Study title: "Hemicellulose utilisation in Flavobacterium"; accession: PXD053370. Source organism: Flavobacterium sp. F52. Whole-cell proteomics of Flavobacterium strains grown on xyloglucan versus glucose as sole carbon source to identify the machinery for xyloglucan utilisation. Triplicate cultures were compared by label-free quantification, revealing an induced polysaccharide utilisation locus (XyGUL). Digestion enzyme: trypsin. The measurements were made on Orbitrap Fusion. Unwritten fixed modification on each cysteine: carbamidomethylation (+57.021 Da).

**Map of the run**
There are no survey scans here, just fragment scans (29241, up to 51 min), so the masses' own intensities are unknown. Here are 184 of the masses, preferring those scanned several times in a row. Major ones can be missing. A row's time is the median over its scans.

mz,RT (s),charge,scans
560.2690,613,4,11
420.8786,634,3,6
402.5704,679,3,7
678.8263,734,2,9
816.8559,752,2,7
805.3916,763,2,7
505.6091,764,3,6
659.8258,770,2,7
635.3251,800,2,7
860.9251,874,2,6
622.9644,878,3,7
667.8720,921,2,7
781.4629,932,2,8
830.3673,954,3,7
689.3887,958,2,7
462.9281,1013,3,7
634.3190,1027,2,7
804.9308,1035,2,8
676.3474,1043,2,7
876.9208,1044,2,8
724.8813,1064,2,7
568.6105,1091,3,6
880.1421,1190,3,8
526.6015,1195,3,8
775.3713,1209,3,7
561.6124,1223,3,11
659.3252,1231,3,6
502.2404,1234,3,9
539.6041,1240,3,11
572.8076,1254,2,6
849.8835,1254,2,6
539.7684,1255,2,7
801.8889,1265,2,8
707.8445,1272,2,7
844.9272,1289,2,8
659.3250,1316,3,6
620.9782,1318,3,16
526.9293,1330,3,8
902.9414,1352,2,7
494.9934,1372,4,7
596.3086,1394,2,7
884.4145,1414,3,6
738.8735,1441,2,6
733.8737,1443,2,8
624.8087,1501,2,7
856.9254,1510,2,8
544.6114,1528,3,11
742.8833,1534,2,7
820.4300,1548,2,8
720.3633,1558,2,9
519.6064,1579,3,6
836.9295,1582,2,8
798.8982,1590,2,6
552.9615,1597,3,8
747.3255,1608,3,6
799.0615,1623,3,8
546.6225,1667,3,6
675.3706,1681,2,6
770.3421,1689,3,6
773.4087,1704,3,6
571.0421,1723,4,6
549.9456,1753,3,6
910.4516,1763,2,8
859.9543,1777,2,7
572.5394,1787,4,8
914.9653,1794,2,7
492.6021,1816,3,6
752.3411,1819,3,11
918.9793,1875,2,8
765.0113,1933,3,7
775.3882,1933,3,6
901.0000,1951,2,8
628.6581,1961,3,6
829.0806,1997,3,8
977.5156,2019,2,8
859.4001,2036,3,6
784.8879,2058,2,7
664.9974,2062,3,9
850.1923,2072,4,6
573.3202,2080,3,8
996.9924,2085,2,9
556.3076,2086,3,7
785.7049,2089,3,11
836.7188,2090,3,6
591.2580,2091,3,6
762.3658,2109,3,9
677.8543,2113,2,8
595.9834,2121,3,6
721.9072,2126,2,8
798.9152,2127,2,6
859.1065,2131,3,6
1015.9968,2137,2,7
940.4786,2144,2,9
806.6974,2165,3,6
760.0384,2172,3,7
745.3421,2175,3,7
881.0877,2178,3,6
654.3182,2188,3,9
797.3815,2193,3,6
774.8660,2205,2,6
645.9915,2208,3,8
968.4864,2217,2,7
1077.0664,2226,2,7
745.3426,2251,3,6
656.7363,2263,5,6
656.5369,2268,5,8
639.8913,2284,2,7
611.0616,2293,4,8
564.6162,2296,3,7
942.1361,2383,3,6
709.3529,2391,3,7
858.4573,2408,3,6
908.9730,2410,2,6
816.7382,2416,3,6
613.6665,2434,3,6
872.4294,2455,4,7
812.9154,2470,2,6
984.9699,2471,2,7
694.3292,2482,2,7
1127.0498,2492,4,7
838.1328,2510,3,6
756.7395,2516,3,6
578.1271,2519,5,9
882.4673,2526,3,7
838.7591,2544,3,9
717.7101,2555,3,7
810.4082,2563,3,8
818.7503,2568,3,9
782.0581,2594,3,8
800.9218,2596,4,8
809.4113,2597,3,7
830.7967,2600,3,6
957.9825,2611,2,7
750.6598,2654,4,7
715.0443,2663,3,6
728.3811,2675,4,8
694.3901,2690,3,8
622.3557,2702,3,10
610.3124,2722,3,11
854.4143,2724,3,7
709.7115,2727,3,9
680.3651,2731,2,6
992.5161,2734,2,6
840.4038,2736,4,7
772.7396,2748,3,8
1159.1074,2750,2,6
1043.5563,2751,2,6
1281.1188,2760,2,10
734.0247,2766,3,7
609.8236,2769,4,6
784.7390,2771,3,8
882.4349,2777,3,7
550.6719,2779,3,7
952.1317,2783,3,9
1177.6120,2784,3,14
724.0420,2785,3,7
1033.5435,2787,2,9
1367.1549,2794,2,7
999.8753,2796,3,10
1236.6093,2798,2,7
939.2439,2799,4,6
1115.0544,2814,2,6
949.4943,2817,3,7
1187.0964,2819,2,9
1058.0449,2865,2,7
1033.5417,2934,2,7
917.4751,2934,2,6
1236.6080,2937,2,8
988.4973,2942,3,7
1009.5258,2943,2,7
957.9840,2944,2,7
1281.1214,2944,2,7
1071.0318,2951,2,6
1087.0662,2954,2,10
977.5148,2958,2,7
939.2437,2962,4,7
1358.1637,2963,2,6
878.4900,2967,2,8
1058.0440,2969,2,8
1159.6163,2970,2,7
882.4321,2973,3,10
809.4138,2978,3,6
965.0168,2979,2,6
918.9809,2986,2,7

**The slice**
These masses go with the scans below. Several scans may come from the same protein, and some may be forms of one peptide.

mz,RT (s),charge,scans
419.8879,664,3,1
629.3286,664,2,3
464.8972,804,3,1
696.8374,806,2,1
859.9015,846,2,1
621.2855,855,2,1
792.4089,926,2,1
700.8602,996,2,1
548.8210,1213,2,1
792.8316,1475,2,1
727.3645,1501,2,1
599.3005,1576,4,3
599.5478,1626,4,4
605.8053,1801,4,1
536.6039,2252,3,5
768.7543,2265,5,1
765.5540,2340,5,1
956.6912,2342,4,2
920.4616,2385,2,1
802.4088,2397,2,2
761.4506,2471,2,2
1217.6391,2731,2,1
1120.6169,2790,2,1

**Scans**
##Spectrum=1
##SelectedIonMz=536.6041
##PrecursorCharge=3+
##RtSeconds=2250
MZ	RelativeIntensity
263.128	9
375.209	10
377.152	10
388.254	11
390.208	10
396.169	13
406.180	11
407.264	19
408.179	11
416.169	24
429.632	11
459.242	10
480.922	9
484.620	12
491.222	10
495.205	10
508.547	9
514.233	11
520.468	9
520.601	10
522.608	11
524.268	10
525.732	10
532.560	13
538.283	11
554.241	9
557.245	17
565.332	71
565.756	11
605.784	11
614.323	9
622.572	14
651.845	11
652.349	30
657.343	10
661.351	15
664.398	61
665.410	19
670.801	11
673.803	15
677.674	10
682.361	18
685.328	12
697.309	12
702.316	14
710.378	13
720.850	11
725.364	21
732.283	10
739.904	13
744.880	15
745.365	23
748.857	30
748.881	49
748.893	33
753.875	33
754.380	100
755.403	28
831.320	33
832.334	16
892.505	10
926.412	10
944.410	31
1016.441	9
Ions assigned: y3 = 407.264, b7^2+ = 416.169, b10-17^2+ = 557.245, y5 = 565.332, b10^2+ = 565.756, y11-18^2+ = 651.845, y11-17^2+ = 652.349, y6 = 664.398, y12^2+ = 725.364, y13-18^2+ = 744.880, y13-17^2+ = 745.365, y13^2+ = 753.875, b7 = 831.320, y8 = 892.505, b8-18 = 926.412, b8 = 944.410
Peptide call: TGEQHYDIVSAFIK
Conf.: almost certain, 99%

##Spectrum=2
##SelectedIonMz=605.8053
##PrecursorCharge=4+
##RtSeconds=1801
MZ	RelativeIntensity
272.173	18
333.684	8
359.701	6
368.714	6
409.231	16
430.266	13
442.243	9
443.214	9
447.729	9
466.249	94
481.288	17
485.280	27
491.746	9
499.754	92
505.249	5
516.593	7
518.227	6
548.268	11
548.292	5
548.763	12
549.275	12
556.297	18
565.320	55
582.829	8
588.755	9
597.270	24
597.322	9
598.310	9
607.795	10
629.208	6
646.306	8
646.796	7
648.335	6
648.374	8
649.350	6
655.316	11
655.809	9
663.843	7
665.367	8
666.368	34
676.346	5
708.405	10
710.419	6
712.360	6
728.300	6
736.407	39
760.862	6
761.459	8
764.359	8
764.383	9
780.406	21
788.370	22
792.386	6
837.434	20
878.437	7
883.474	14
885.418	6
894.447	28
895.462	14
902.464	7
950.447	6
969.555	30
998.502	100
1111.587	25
Ions assigned: y2 = 272.173, y6^2+ = 333.684, b7-18^2+ = 359.701, b7^2+ = 368.714, y3 = 409.231, b8^2+ = 442.243, int DLVD = 443.214, y9^2+ = 447.729, y4 = 466.249, b4 = 481.288, b9^2+ = 499.754, int PSAFD = 518.227, y11^2+ = 548.268, y5-17 = 548.292, b10^2+ = 556.297, y5 = 565.320, y12-17^2+ = 597.270, b11-17^2+ = 597.322, y13-18^2+ = 646.306, y13-17^2+ = 646.796, b6-17 = 648.335, y6-17 = 649.350, y13^2+ = 655.316, b6 = 665.367, y6 = 666.368, b7 = 736.407, y15-17^2+ = 760.862, y7 = 780.406, b15^2+ = 792.386, y8 = 837.434, y17^2+ = 878.437, b8 = 883.474, y9 = 894.447, b9 = 998.502, b10 = 1111.587
Peptide call: [Delta:H(2)C(2)]-LANRPSAFDLVDSNGGNTVGHPR
Conf.: more likely than not, 80%
Alternatives: another sequence or form (less likely, 20%)

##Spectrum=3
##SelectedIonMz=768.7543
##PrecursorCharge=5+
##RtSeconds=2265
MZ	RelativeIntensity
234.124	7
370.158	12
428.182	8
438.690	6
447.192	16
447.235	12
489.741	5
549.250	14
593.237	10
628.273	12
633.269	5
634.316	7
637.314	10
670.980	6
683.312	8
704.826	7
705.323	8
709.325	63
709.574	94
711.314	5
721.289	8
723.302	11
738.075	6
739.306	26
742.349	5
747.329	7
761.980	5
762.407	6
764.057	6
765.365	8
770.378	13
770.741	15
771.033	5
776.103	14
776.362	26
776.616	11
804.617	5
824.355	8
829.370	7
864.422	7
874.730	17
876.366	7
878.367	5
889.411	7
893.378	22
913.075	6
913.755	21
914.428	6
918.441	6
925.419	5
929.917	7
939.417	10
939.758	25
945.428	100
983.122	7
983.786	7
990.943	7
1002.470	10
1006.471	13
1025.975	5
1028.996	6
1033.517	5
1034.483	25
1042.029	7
Ions assigned: a2 = 234.124, y3 = 447.235, b5-18 = 593.237, y10^2+ = 683.312, a6 = 711.314, b6-18 = 721.289, b6 = 739.306, y6 = 824.355, y21^3+ = 874.730, b8 = 893.378, y22^3+ = 913.075, y23^3+ = 945.428, y24^3+ = 983.122, b9 = 1006.471, y16^2+ = 1025.975, y26^3+ = 1034.483
Peptide call: NFTM[Oxidation]TQPGLPDTNIQDHSGYLQFEHKFDDNWK
Conf.: highly likely, 90%

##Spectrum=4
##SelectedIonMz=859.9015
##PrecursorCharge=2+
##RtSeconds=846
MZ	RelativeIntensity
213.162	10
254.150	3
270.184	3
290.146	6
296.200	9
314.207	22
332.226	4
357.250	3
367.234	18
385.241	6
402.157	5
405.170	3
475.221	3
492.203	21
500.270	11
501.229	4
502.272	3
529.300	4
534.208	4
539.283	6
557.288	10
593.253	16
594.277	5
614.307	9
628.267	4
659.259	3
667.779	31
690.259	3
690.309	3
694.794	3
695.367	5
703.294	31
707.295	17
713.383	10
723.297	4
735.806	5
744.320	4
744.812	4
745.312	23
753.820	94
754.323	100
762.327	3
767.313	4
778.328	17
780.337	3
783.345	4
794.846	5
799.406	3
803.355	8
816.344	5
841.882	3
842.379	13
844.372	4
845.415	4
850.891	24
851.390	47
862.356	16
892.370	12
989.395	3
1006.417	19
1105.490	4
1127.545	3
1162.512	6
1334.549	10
Ions assigned: b2 = 213.162, y2 = 290.146, b3-18 = 296.200, b3 = 314.207, a4 = 357.250, b4-18 = 367.234, b4 = 385.241, y3 = 405.170, y4 = 492.203, b5 = 500.270, a6 = 529.300, b6-18 = 539.283, b6 = 557.288, y5 = 593.253, b7 = 614.307, y13-17^2+ = 659.259, y13^2+ = 667.779, y6-17 = 690.259, y14-17^2+ = 694.794, b8-18 = 695.367, y14^2+ = 703.294, y6 = 707.295, b8 = 713.383, y15-18^2+ = 744.812, y15-17^2+ = 745.312, y15^2+ = 753.820, y15^2+ isotope = 754.323, y7 = 778.328, y16-17^2+ = 794.846, y16^2+ = 803.355, precursor-18^2+ = 850.891, precursor-17^2+ = 851.390, y8 = 892.370, y9-17 = 989.395, y9 = 1006.417, y10 = 1105.490, y11 = 1162.512, y13 = 1334.549
Peptide call: IVTAN[Deamidated]GGVNNANTSDDR
Conf.: almost certain, 99%

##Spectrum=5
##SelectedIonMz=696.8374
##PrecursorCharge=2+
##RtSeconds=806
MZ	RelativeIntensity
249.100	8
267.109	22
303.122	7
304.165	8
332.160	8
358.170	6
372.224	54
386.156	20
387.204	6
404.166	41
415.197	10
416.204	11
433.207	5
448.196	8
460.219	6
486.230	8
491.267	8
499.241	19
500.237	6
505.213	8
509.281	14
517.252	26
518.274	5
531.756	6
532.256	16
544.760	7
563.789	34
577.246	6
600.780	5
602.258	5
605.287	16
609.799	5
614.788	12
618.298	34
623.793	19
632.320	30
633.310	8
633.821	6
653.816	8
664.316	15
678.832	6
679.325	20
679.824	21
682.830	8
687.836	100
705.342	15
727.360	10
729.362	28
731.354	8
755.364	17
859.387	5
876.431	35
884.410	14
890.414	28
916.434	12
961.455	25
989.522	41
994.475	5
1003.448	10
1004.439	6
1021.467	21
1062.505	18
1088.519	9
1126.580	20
Ions assigned: b2-18 = 249.100, b2 = 267.109, y3 = 372.224, b3-18 = 386.156, b3 = 404.166, b4-18 = 499.241, y4 = 509.281, b4 = 517.252, y9^2+ = 563.789, b10-18^2+ = 614.788, b10^2+ = 623.793, y10^2+ = 632.320, b5 = 664.316, precursor-18^2+ = 687.836, y6 = 729.362, y7 = 876.431, b7 = 884.410, y8 = 989.522, b8-18 = 1003.448, b8 = 1021.467, y9 = 1126.580
Peptide call: EHHLFGYHPQK
Conf.: highly likely, 90%

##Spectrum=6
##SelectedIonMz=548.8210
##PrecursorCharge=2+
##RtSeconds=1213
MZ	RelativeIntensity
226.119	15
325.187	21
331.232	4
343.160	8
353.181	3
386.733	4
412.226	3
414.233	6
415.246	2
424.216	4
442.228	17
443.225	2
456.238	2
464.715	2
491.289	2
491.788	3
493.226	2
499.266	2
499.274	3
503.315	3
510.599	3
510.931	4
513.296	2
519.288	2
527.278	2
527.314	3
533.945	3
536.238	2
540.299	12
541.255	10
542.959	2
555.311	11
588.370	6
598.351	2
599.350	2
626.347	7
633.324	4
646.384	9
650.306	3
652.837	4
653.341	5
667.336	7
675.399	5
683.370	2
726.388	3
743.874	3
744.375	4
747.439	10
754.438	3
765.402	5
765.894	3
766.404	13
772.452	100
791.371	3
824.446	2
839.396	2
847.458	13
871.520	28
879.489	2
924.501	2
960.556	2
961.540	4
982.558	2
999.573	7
Ions assigned: b2 = 226.119, b3 = 325.187, y3 = 331.232, int PSSA = 343.160, y8^2+ = 386.733, int PSSAV = 442.228, y10-18^2+ = 491.289, precursor-17^2+ = 540.299, int PSSAVI = 555.311, y6 = 588.370, b7-17 = 650.306, b7 = 667.336, y7 = 675.399, y8-18 = 754.438, b8 = 766.404, y8 = 772.452, y9 = 871.520, b9 = 879.489, y10-17 = 982.558, y10 = 999.573
Peptide call: PQVPSSAVIAK
Conf.: almost certain, 99%

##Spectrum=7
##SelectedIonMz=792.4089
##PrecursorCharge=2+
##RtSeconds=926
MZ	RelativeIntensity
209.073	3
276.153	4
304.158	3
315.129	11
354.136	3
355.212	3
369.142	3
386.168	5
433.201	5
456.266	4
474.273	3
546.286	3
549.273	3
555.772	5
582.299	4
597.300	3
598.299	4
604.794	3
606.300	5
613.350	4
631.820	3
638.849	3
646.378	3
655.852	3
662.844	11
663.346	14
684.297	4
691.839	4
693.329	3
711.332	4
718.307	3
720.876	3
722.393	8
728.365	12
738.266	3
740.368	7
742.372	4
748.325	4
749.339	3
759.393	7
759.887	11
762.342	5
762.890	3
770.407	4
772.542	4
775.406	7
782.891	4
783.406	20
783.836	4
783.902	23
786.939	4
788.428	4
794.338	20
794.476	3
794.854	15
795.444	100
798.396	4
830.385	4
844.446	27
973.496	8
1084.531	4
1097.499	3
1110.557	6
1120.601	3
Ions assigned: y2 = 304.158, int EGQ = 315.129, b3-18 = 355.212, y3 = 433.201, b4-18 = 456.266, b4 = 474.273, y4 = 546.286, y9^2+ = 555.772, y10-18^2+ = 597.300, y10^2+ = 606.300, b11-18^2+ = 631.820, y11^2+ = 662.844, y11^2+ isotope = 663.346, y12^2+ = 728.365, b6 = 740.368, y6-17 = 770.407, precursor-18^2+ = 783.406, precursor-17^2+ = 783.902, y7 = 844.446, y8 = 973.496, y9 = 1110.557
Peptide call: KMLTHEGQIIEER
Conf.: almost certain, 99%

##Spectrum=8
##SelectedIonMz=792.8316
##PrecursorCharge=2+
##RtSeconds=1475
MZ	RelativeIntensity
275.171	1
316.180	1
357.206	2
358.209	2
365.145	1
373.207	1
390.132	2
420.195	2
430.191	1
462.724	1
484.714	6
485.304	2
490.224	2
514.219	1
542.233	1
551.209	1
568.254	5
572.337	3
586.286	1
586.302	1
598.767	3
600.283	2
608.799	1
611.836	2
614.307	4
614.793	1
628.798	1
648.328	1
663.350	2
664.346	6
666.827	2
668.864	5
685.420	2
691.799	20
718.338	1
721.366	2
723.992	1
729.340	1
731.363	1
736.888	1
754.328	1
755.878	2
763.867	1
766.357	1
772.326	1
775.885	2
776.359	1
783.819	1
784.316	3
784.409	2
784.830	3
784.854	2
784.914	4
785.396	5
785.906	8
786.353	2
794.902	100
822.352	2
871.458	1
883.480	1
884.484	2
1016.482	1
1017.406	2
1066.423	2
Ions assigned: y6^2+ = 420.195, y7^2+ = 484.714, y8^2+ = 542.233, y4 = 568.254, y9^2+ = 598.767, y11^2+ = 691.799, precursor-18^2+ = 783.819, precursor-17^2+ = 784.316, y6-17 = 822.352, b9 = 1017.406, y8-17 = 1066.423
Peptide call: SDGEIDERDFMDR
Conf.: almost certain, 99%

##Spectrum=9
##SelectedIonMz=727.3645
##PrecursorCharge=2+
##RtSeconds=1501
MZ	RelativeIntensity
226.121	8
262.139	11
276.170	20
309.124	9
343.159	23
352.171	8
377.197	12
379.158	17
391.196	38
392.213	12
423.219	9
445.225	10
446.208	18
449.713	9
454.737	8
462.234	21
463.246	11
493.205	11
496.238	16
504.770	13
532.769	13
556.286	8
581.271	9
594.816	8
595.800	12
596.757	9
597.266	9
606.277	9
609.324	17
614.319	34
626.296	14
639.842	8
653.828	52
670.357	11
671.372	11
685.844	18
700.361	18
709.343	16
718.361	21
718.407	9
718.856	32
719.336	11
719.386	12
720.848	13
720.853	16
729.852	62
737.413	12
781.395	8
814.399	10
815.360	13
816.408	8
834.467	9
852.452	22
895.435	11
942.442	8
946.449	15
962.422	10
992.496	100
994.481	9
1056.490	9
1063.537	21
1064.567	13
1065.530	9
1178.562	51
Ions assigned: b2 = 276.170, b3 = 391.196, b4 = 462.234, y10-17^2+ = 581.271, y11^2+ = 653.828, precursor-18^2+ = 718.361, precursor-17^2+ = 718.856, y6 = 781.395, b7-18 = 815.360, y7 = 895.435, b8 = 946.449, y8 = 992.496, y9 = 1063.537, y10 = 1178.562
Peptide call: FKDAPNCLYLGR
Conf.: almost certain, 99%

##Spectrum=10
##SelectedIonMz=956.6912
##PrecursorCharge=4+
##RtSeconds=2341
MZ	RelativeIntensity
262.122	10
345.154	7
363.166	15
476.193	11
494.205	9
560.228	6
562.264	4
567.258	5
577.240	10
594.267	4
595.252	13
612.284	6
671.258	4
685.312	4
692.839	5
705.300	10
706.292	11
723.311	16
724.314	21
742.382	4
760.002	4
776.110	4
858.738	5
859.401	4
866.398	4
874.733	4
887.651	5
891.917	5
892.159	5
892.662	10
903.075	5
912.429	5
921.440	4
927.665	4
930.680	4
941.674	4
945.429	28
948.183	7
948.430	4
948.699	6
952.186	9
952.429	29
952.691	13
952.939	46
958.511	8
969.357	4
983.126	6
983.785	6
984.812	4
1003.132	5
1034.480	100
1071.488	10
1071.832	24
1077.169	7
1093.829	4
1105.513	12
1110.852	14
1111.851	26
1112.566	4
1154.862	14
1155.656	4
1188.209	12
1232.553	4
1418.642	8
Relative to scan 3, the neutral mass is about 16.00 Da lighter. Shared peaks include scan 3's y21^3+, y23^3+, y24^3+ and y26^3+. Shifted by that mass: scan 3's b6 to 723.311.
Ions assigned: b2 = 262.122, b3-18 = 345.154, b3 = 363.166, b4-18 = 476.193, b4 = 494.205, y4 = 562.264, a5 = 567.258, b5-18 = 577.240, b5 = 595.252, b6-18 = 705.300, b6-17 = 706.292, b6 = 723.311, y21^3+ = 874.733, y23^3+ = 945.429, y15-18^2+ = 948.430, precursor-18^4+ = 952.186, precursor-17^4+ = 952.429, y24^3+ = 983.126, y26^3+ = 1034.480, y8-18 = 1071.488, y27^3+ = 1077.169, y28^3+ = 1110.852, y30^3+ = 1188.209
Peptide call: NFTMTQPGLPDTNIQDHSGYLQFEHKFDDNWK
Conf.: highly likely, 90%

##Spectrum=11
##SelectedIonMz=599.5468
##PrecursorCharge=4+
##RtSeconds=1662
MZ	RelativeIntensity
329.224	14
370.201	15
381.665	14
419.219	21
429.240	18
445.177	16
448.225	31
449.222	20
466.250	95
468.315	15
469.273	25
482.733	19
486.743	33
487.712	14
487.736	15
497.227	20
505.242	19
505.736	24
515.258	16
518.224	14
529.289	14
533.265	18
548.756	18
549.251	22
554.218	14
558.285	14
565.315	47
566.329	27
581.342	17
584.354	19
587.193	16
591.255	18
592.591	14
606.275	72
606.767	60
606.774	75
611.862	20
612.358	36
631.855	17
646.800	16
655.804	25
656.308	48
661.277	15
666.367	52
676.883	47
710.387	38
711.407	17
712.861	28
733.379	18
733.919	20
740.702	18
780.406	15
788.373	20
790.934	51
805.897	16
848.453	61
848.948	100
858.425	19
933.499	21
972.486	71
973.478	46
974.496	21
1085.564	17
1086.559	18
Ions assigned: y8^2+ = 419.219, b8^2+ = 429.240, y4-17 = 449.222, y4 = 466.250, b9^2+ = 486.743, y10^2+ = 505.242, int PSAFD = 518.224, y11^2+ = 548.756, y5 = 565.315, y12^2+ = 606.275, y12^2+ isotope = 606.774, y13-18^2+ = 646.800, y13^2+ = 655.804, y6 = 666.367, b7 = 710.387, y7 = 780.406, b9 = 972.486, b10 = 1085.564, b10 isotope = 1086.559
Peptide call: LANRPSAFDLVDSN[Deamidated]GGNTVGHPR
Conf.: highly likely, 90%
Alternatives: LANRPSAFDLVDSNGGN[Deamidated]TVGHPR (less likely, 5%)

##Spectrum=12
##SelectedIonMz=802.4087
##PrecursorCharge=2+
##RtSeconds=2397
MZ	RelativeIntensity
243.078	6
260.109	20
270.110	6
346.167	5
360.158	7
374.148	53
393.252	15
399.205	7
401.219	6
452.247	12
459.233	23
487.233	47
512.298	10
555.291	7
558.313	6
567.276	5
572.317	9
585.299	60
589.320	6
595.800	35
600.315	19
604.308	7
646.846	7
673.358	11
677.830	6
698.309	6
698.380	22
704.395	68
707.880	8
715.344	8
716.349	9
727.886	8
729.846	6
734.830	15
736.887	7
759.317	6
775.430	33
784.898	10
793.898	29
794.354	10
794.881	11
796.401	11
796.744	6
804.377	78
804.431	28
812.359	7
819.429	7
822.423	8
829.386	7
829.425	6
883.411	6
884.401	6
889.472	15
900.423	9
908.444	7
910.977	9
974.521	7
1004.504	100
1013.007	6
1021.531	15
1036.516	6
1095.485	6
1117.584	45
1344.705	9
Ions assigned: b2-17 = 243.078, b2 = 260.109, b3 = 374.148, y3 = 393.252, b4 = 487.233, a5 = 572.317, b5 = 600.315, b6-17 = 698.309, y6 = 704.395, b6 = 715.344, y13-18^2+ = 727.886, y13^2+ = 736.887, y7 = 775.430, precursor-17^2+ = 793.898, b7-17 = 812.359, b7 = 829.386, y8 = 889.472, b8 = 900.423, y9 = 1004.504, b10-17 = 1095.485, y10 = 1117.584, y12 = 1344.705
Peptide call: MQNLLDNAPDVFVK
Conf.: almost certain, 99%

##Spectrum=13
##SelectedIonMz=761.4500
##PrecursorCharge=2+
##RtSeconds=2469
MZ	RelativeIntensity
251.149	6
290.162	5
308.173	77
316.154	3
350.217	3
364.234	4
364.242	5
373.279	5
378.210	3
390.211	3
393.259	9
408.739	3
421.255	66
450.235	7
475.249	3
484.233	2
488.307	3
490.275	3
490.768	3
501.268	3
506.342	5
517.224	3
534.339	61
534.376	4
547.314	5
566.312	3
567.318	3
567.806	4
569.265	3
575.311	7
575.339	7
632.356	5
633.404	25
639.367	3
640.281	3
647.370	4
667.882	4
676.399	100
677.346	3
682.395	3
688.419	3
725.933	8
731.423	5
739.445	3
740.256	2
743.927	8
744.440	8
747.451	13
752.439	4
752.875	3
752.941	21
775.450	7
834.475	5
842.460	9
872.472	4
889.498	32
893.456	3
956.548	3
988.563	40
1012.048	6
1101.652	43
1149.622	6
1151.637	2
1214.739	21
Ions assigned: int HL = 251.149, b3-18 = 290.162, b3 = 308.173, int VHL = 350.217, int HLI = 364.234, y3 = 373.279, a4 = 393.259, b8-18^2+ = 408.739, b4 = 421.255, y4 = 488.307, a5 = 506.342, b5 = 534.339, b11-18^2+ = 566.312, b11^2+ = 575.311, y5 = 575.339, b6 = 633.404, y12-17^2+ = 667.882, y12^2+ = 676.399, y6 = 688.419, y13^2+ = 725.933, b7 = 747.451, precursor-18^2+ = 752.439, precursor-17^2+ = 752.941, y7 = 775.450, b8 = 834.475, y8-17 = 872.472, y8 = 889.498, y9 = 988.563, y10 = 1101.652, b11 = 1149.622, y11 = 1214.739
Peptide call: AVHLIVNSLSDLLK
Conf.: almost certain, 99%

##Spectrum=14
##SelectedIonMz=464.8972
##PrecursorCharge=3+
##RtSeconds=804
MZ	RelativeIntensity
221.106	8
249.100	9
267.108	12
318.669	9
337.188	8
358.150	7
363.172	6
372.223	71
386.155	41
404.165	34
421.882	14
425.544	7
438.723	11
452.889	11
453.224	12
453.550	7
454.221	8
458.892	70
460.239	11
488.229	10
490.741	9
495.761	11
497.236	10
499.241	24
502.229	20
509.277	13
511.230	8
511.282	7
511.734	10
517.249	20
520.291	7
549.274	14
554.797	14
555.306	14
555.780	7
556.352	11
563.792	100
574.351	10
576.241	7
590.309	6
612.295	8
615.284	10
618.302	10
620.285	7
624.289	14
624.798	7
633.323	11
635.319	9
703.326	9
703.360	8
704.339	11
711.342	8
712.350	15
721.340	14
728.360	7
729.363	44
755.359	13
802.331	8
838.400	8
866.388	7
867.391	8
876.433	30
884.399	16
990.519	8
The same neutral mass as scan 5, in a different charge state and at about the same time. Shared peaks include that scan's b3, b4, b7, y3, y4, y6, y7 and y9^2+.
Ions assigned: b2-18 = 249.100, b2 = 267.108, int GYH = 358.150, y3 = 372.223, b3-18 = 386.155, b3 = 404.165, y10^3+ = 421.882, y7^2+ = 438.723, precursor-18^3+ = 458.892, b4-18 = 499.241, b8-18^2+ = 502.229, y4 = 509.277, b8^2+ = 511.230, b8^2+ isotope = 511.734, b4 = 517.249, y9^2+ = 563.792, b10-17^2+ = 615.284, b6-18 = 703.326, y6-17 = 712.350, b6 = 721.340, y6 = 729.363, b7-18 = 866.388, y7 = 876.433, b7 = 884.399
Peptide call: EHHLFGYHPQK
Conf.: almost certain, 99%

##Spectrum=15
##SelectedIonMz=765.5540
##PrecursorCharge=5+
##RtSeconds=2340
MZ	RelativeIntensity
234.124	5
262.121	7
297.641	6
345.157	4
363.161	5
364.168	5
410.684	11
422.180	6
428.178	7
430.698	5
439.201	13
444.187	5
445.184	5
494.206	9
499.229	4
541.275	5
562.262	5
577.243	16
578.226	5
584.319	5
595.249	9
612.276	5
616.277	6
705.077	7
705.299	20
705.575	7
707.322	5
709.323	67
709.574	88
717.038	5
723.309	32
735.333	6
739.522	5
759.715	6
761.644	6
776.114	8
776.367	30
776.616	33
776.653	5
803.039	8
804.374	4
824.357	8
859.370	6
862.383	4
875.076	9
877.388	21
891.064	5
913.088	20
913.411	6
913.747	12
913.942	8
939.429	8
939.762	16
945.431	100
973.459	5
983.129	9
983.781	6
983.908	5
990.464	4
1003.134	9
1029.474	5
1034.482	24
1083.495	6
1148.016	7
Same neutral mass as scan 10, at another charge and at about the same time. The peaks in common include that scan's b3, b4, b5, b6, y4, y23^3+, y24^3+ and y26^3+.
Ions assigned: a2 = 234.124, b2 = 262.121, b3-18 = 345.157, b3 = 363.161, int PDTN = 428.178, int HSGY = 445.184, b4 = 494.206, y4 = 562.262, b5-18 = 577.243, b5-17 = 578.226, b5 = 595.249, b6-18 = 705.299, b6 = 723.309, y19^3+ = 803.039, y6 = 824.357, b8-18 = 859.370, b8 = 877.388, y22^3+ = 913.088, y14^2+ = 913.942, y23^3+ = 945.431, b9-17 = 973.459, y24^3+ = 983.129, b9 = 990.464, y26^3+ = 1034.482, y17^2+ = 1083.495
Peptide call: NFTMTQPGLPDTNIQDHSGYLQFEHKFDDNWK
Conf.: highly likely, 90%

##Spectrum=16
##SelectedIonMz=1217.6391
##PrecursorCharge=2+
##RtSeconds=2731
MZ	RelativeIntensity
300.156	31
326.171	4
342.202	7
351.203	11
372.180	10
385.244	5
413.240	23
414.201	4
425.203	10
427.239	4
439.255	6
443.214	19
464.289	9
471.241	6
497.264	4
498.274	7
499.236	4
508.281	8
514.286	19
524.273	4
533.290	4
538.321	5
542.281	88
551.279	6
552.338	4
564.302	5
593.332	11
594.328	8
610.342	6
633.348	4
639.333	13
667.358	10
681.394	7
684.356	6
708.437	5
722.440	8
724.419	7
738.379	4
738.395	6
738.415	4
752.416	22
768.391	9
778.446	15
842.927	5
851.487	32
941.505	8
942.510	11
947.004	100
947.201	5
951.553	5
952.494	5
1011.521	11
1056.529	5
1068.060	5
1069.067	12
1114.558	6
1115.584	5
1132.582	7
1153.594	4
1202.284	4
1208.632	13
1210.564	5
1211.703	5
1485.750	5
Ions assigned: b3 = 300.156, int VEL = 342.202, y3 = 351.203, a4 = 385.244, b4 = 413.240, int EPLV = 439.255, y4 = 464.289, int VELE = 471.241, a5 = 514.286, b5-18 = 524.273, int PLVVE = 538.321, b5 = 542.281, y5 = 593.332, b6 = 639.333, a7 = 724.419, b7 = 752.416, y7 = 778.446, b8 = 851.487, y8 = 941.505, y17^2+ = 947.004, y18^2+ = 1011.521, y9 = 1056.529, y19^2+ = 1068.060, y20^2+ = 1132.582, b11 = 1208.632
Peptide call: AVELEPLVVEELGDYGKELFGK
Conf.: almost certain, 99%

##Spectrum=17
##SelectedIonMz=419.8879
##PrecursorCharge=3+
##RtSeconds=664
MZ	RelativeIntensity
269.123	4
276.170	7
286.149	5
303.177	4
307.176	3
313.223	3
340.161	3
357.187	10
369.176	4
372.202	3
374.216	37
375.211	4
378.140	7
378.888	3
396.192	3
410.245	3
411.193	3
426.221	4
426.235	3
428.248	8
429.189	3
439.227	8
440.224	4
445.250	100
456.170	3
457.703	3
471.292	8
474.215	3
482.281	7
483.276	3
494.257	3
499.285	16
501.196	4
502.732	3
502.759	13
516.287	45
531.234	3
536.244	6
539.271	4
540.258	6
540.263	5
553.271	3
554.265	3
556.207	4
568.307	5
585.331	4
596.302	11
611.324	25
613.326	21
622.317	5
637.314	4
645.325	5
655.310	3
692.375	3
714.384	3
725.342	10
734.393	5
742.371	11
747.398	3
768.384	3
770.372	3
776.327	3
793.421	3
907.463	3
Ions assigned: y2-17 = 286.149, y2 = 303.177, b3 = 313.223, y3-17 = 357.187, y3 = 374.216, b4 = 428.248, y4 = 445.250, a5 = 471.292, b5 = 499.285, y5 = 516.287, a6 = 585.331, b6-17 = 596.302, b6 = 613.326, y6 = 645.325, b7-17 = 725.342, b7 = 742.371
Peptide call: KIADANEAAAQR
Conf.: almost certain, 99%

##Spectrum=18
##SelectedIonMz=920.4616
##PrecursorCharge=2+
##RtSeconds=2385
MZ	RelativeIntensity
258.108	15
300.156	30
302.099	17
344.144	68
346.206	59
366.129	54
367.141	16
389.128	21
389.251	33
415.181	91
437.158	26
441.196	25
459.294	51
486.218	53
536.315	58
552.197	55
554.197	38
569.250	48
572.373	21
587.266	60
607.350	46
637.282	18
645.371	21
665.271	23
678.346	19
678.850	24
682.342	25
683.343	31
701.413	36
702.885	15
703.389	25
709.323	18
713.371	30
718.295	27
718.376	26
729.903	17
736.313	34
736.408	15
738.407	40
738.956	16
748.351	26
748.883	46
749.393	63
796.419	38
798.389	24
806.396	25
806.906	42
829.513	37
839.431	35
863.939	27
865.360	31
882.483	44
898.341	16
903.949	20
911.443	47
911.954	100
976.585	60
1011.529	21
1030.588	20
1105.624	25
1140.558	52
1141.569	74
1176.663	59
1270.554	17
Ions assigned: int DAA = 258.108, int LDA = 300.156, b3 = 344.144, y3 = 389.251, b4 = 415.181, b5 = 486.218, y4 = 536.315, b6-18 = 569.250, b6 = 587.266, y5 = 607.350, b7-18 = 682.342, y12^2+ = 713.371, y6-17 = 718.376, y13^2+ = 748.883, y14^2+ = 806.396, y7 = 882.483, precursor-18^2+ = 911.443, precursor-17^2+ = 911.954, y8 = 1011.529, y9 = 1140.558
Peptide call: DLDAATLEEFQAFNKK
Conf.: almost certain, 99%
Apparently also in the isolation window: YSDADLAEFKEIIQAK/2 at m/z 920.97, with y3 = 346.206, b3 = 366.129, y4 = 459.294, y5 = 572.373, y6 = 701.413, b7 = 736.313, y7 = 829.513, b8 = 865.360, y8 = 976.585, y9 = 1105.624, y10 = 1176.663

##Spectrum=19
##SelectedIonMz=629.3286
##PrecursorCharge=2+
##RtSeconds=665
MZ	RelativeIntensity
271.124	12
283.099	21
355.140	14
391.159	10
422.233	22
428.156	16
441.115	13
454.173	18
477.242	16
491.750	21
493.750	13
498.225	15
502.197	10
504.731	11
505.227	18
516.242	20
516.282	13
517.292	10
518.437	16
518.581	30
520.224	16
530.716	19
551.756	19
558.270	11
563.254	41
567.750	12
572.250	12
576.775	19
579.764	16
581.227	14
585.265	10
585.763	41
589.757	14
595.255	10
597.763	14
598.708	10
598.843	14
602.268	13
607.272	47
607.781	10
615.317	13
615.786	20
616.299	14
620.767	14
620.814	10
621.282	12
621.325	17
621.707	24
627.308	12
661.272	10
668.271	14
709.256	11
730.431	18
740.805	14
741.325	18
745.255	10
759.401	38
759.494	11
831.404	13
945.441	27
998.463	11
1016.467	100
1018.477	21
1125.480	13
Ions assigned: y5 = 516.282, precursor-17^2+ = 620.814, y9 = 945.441, y10-18 = 998.463, y10 = 1016.467
Peptide call: KIADANEAAAQR
Conf.: highly likely, 90%

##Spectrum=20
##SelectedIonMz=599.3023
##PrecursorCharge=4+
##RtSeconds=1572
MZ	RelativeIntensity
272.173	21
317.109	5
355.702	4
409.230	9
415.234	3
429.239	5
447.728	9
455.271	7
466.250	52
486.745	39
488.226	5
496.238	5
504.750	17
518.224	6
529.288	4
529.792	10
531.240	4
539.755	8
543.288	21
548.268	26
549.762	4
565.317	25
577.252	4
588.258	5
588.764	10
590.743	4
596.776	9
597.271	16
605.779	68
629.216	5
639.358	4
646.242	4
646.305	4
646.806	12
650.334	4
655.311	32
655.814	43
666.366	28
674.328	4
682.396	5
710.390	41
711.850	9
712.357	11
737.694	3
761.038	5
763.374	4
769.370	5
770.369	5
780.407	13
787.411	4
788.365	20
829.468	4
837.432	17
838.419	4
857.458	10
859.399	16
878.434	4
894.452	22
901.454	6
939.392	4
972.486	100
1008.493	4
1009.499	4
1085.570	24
Compared with scan 11, this peptide measures about 0.98 Da lighter. Recurring here: scan 11's b8^2+, b9, b9^2+, b10, y4, y5, y6 and y7. Shifted by that mass, divided by the ion's charge: that scan's y10^2+ to 504.750, y11^2+ to 548.268, y12^2+ to 605.779, y13^2+ to 655.311.
Ions assigned: y2 = 272.173, int DSN = 317.109, b7^2+ = 355.702, y3 = 409.230, b8^2+ = 429.239, y9^2+ = 447.728, b4 = 455.271, y4 = 466.250, b9^2+ = 486.745, y10-17^2+ = 496.238, y10^2+ = 504.750, int PSAFD = 518.224, y11-17^2+ = 539.755, b10^2+ = 543.288, y11^2+ = 548.268, y5 = 565.317, y12-18^2+ = 596.776, y12-17^2+ = 597.271, y12^2+ = 605.779, b6 = 639.358, y13-18^2+ = 646.305, y13-17^2+ = 646.806, b12^2+ = 650.334, y13^2+ = 655.311, y13^2+ isotope = 655.814, y6 = 666.366, a7 = 682.396, b7 = 710.390, y14^2+ = 711.850, y14^2+ isotope = 712.357, y22^3+ = 761.038, y7-17 = 763.374, y15^2+ = 769.370, b15-18^2+ = 770.369, y7 = 780.407, a8 = 829.468, y8 = 837.432, b8 = 857.458, y9 = 894.452, b9 = 972.486, y10 = 1008.493, y10 isotope = 1009.499, b10 = 1085.570
Peptide call: LANRPSAFDLVDSNGGNTVGHPR
Conf.: almost certain, 99%

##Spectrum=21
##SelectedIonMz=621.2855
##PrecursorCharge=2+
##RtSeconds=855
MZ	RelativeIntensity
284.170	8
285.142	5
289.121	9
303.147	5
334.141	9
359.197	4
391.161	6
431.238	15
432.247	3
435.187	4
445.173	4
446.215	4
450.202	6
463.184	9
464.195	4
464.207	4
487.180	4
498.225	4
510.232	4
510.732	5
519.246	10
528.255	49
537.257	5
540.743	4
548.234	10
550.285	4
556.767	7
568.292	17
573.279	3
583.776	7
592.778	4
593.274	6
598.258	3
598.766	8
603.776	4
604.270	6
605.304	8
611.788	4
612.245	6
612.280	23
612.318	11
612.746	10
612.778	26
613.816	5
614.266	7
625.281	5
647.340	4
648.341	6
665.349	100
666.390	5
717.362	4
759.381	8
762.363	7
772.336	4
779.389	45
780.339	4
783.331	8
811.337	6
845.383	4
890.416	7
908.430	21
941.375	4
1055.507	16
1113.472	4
Ions assigned: y2 = 284.170, b3 = 334.141, int FEN = 391.161, y3 = 431.238, a4 = 435.187, b4-18 = 445.173, y7-17^2+ = 446.215, b4 = 463.184, y8-18^2+ = 519.246, y8^2+ = 528.255, b9^2+ = 548.234, y4-18 = 550.285, y4 = 568.292, y9-18^2+ = 583.776, y9^2+ = 592.778, precursor-18^2+ = 612.280, precursor-17^2+ = 612.778, y5 = 665.349, y6-17 = 762.363, y6 = 779.389, b7 = 811.337, y7-18 = 890.416, y7 = 908.430, b8-17 = 941.375, y8 = 1055.507
Peptide call: GEFENPHFHK
Conf.: almost certain, 99%

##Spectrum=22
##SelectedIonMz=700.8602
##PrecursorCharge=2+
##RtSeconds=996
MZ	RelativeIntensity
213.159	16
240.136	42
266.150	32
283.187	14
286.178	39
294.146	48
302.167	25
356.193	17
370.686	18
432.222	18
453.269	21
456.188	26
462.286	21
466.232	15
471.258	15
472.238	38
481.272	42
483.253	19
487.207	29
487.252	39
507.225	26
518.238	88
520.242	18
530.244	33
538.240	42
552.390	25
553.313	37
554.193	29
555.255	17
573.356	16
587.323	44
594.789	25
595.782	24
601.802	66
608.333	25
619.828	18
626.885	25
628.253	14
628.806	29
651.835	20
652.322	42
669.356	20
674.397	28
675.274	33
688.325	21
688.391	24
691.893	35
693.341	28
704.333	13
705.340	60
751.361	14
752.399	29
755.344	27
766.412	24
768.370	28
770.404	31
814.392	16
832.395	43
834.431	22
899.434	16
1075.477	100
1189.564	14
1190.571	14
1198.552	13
Ions assigned: b2 = 213.159, y2 = 294.146, y4 = 518.238, y10^2+ = 538.240, y11^2+ = 594.789, y6 = 704.333, b8-18 = 766.412, y7-18 = 814.392, y7 = 832.395, y10 = 1075.477
Peptide call: VLIDGAQSVSHM[Oxidation]K
Conf.: almost certain, 99%

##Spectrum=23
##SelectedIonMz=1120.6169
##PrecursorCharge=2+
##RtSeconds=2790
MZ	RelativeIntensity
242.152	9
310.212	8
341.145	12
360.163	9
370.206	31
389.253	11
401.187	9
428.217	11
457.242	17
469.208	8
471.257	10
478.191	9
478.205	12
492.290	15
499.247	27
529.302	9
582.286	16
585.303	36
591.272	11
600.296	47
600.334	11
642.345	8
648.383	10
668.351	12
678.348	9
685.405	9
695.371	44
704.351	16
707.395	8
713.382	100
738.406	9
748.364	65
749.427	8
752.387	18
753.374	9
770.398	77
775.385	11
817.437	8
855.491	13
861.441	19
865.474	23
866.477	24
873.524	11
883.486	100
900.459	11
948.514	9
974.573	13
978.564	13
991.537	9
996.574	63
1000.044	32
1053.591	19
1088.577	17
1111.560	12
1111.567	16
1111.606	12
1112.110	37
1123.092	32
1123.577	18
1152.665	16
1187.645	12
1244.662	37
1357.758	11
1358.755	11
Ions assigned: b2 = 242.152, b3 = 370.206, y3 = 457.242, a4 = 471.257, b4 = 499.247, b5-18 = 582.286, y5 = 585.303, b5 = 600.296, b6-18 = 695.371, b6 = 713.382, y6 = 748.364, b7-18 = 752.387, b7-17 = 753.374, b7 = 770.398, a8 = 855.491, y7 = 861.441, b8-18 = 865.474, b8-18 isotope = 866.477, b8 = 883.486, b9-18 = 978.564, y18-17^2+ = 991.537, b9 = 996.574, y18^2+ = 1000.044, b10 = 1053.591, y9 = 1088.577, precursor-18^2+ = 1111.606, precursor-17^2+ = 1112.110, b11 = 1152.665, y10 = 1187.645, y11 = 1244.662, y12 = 1357.758, y12 isotope = 1358.755
Peptide call: LQQETLGILGVNLIYGAFYK
Conf.: almost certain, 99%

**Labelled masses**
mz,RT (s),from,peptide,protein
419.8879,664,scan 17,KIADANEAAAQR,-
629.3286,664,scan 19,KIADANEAAAQR,-
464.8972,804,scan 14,EHHLFGYHPQK,TonB-dependent receptor (A0AAC9D0G1)
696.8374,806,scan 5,EHHLFGYHPQK,TonB-dependent receptor (A0AAC9D0G1)
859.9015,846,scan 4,IVTAN[Deamidated]GGVNNANTSDDR,Peptidase M16 domain-containing protein (A0A444W3K6)
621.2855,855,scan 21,GEFENPHFHK,-
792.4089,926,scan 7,KMLTHEGQIIEER,TonB-dependent receptor (A0AAC9D0G1)
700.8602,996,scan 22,VLIDGAQSVSHM[Oxidation]K,-
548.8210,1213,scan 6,PQVPSSAVIAK,-
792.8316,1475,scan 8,SDGEIDERDFMDR,TonB-dependent receptor (A0AAC9D0G1)
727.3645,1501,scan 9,FKDAPNCLYLGR,-
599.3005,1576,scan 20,LANRPSAFDLVDSNGGNTVGHPR,-
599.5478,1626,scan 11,LANRPSAFDLVDSN[Deamidated]GGNTVGHPR (site uncertain),-
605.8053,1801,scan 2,[Delta:H(2)C(2)]-LANRPSAFDLVDSNGGNTVGHPR (uncertain),-
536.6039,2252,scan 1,TGEQHYDIVSAFIK,Replication-associated recombination protein A (A0A246GDQ2)
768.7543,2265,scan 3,NFTM[Oxidation]TQPGLPDTNIQDHSGYLQFEHKFDDNWK,-
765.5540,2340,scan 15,NFTMTQPGLPDTNIQDHSGYLQFEHKFDDNWK,-
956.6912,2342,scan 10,NFTMTQPGLPDTNIQDHSGYLQFEHKFDDNWK,-
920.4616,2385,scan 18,DLDAATLEEFQAFNKK,Peptidase M16 domain-containing protein (A0A444W3K6)
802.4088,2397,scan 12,MQNLLDNAPDVFVK,-
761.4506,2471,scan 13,AVHLIVNSLSDLLK,-
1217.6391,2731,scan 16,AVELEPLVVEELGDYGKELFGK,-
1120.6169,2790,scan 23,LQQETLGILGVNLIYGAFYK,TonB-dependent receptor (A0AAC9D0G1)

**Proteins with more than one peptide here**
- Scans 4 and 18: 2 peptides of Peptidase M16 domain-containing protein (NU08_1139, A0A444W3K6, Flavobacterium anhuiense). These scans cover residues 90-106 and 186-201 of its 440 residues.
- Scans 5, 7, 8, 14 and 23: 4 peptides of TonB-dependent receptor (BB050_00206, A0AAC9D0G1, Flavobacterium anhuiense). These scans cover residues 91-103, 164-183, 305-317 and 470-480 of its 486 residues.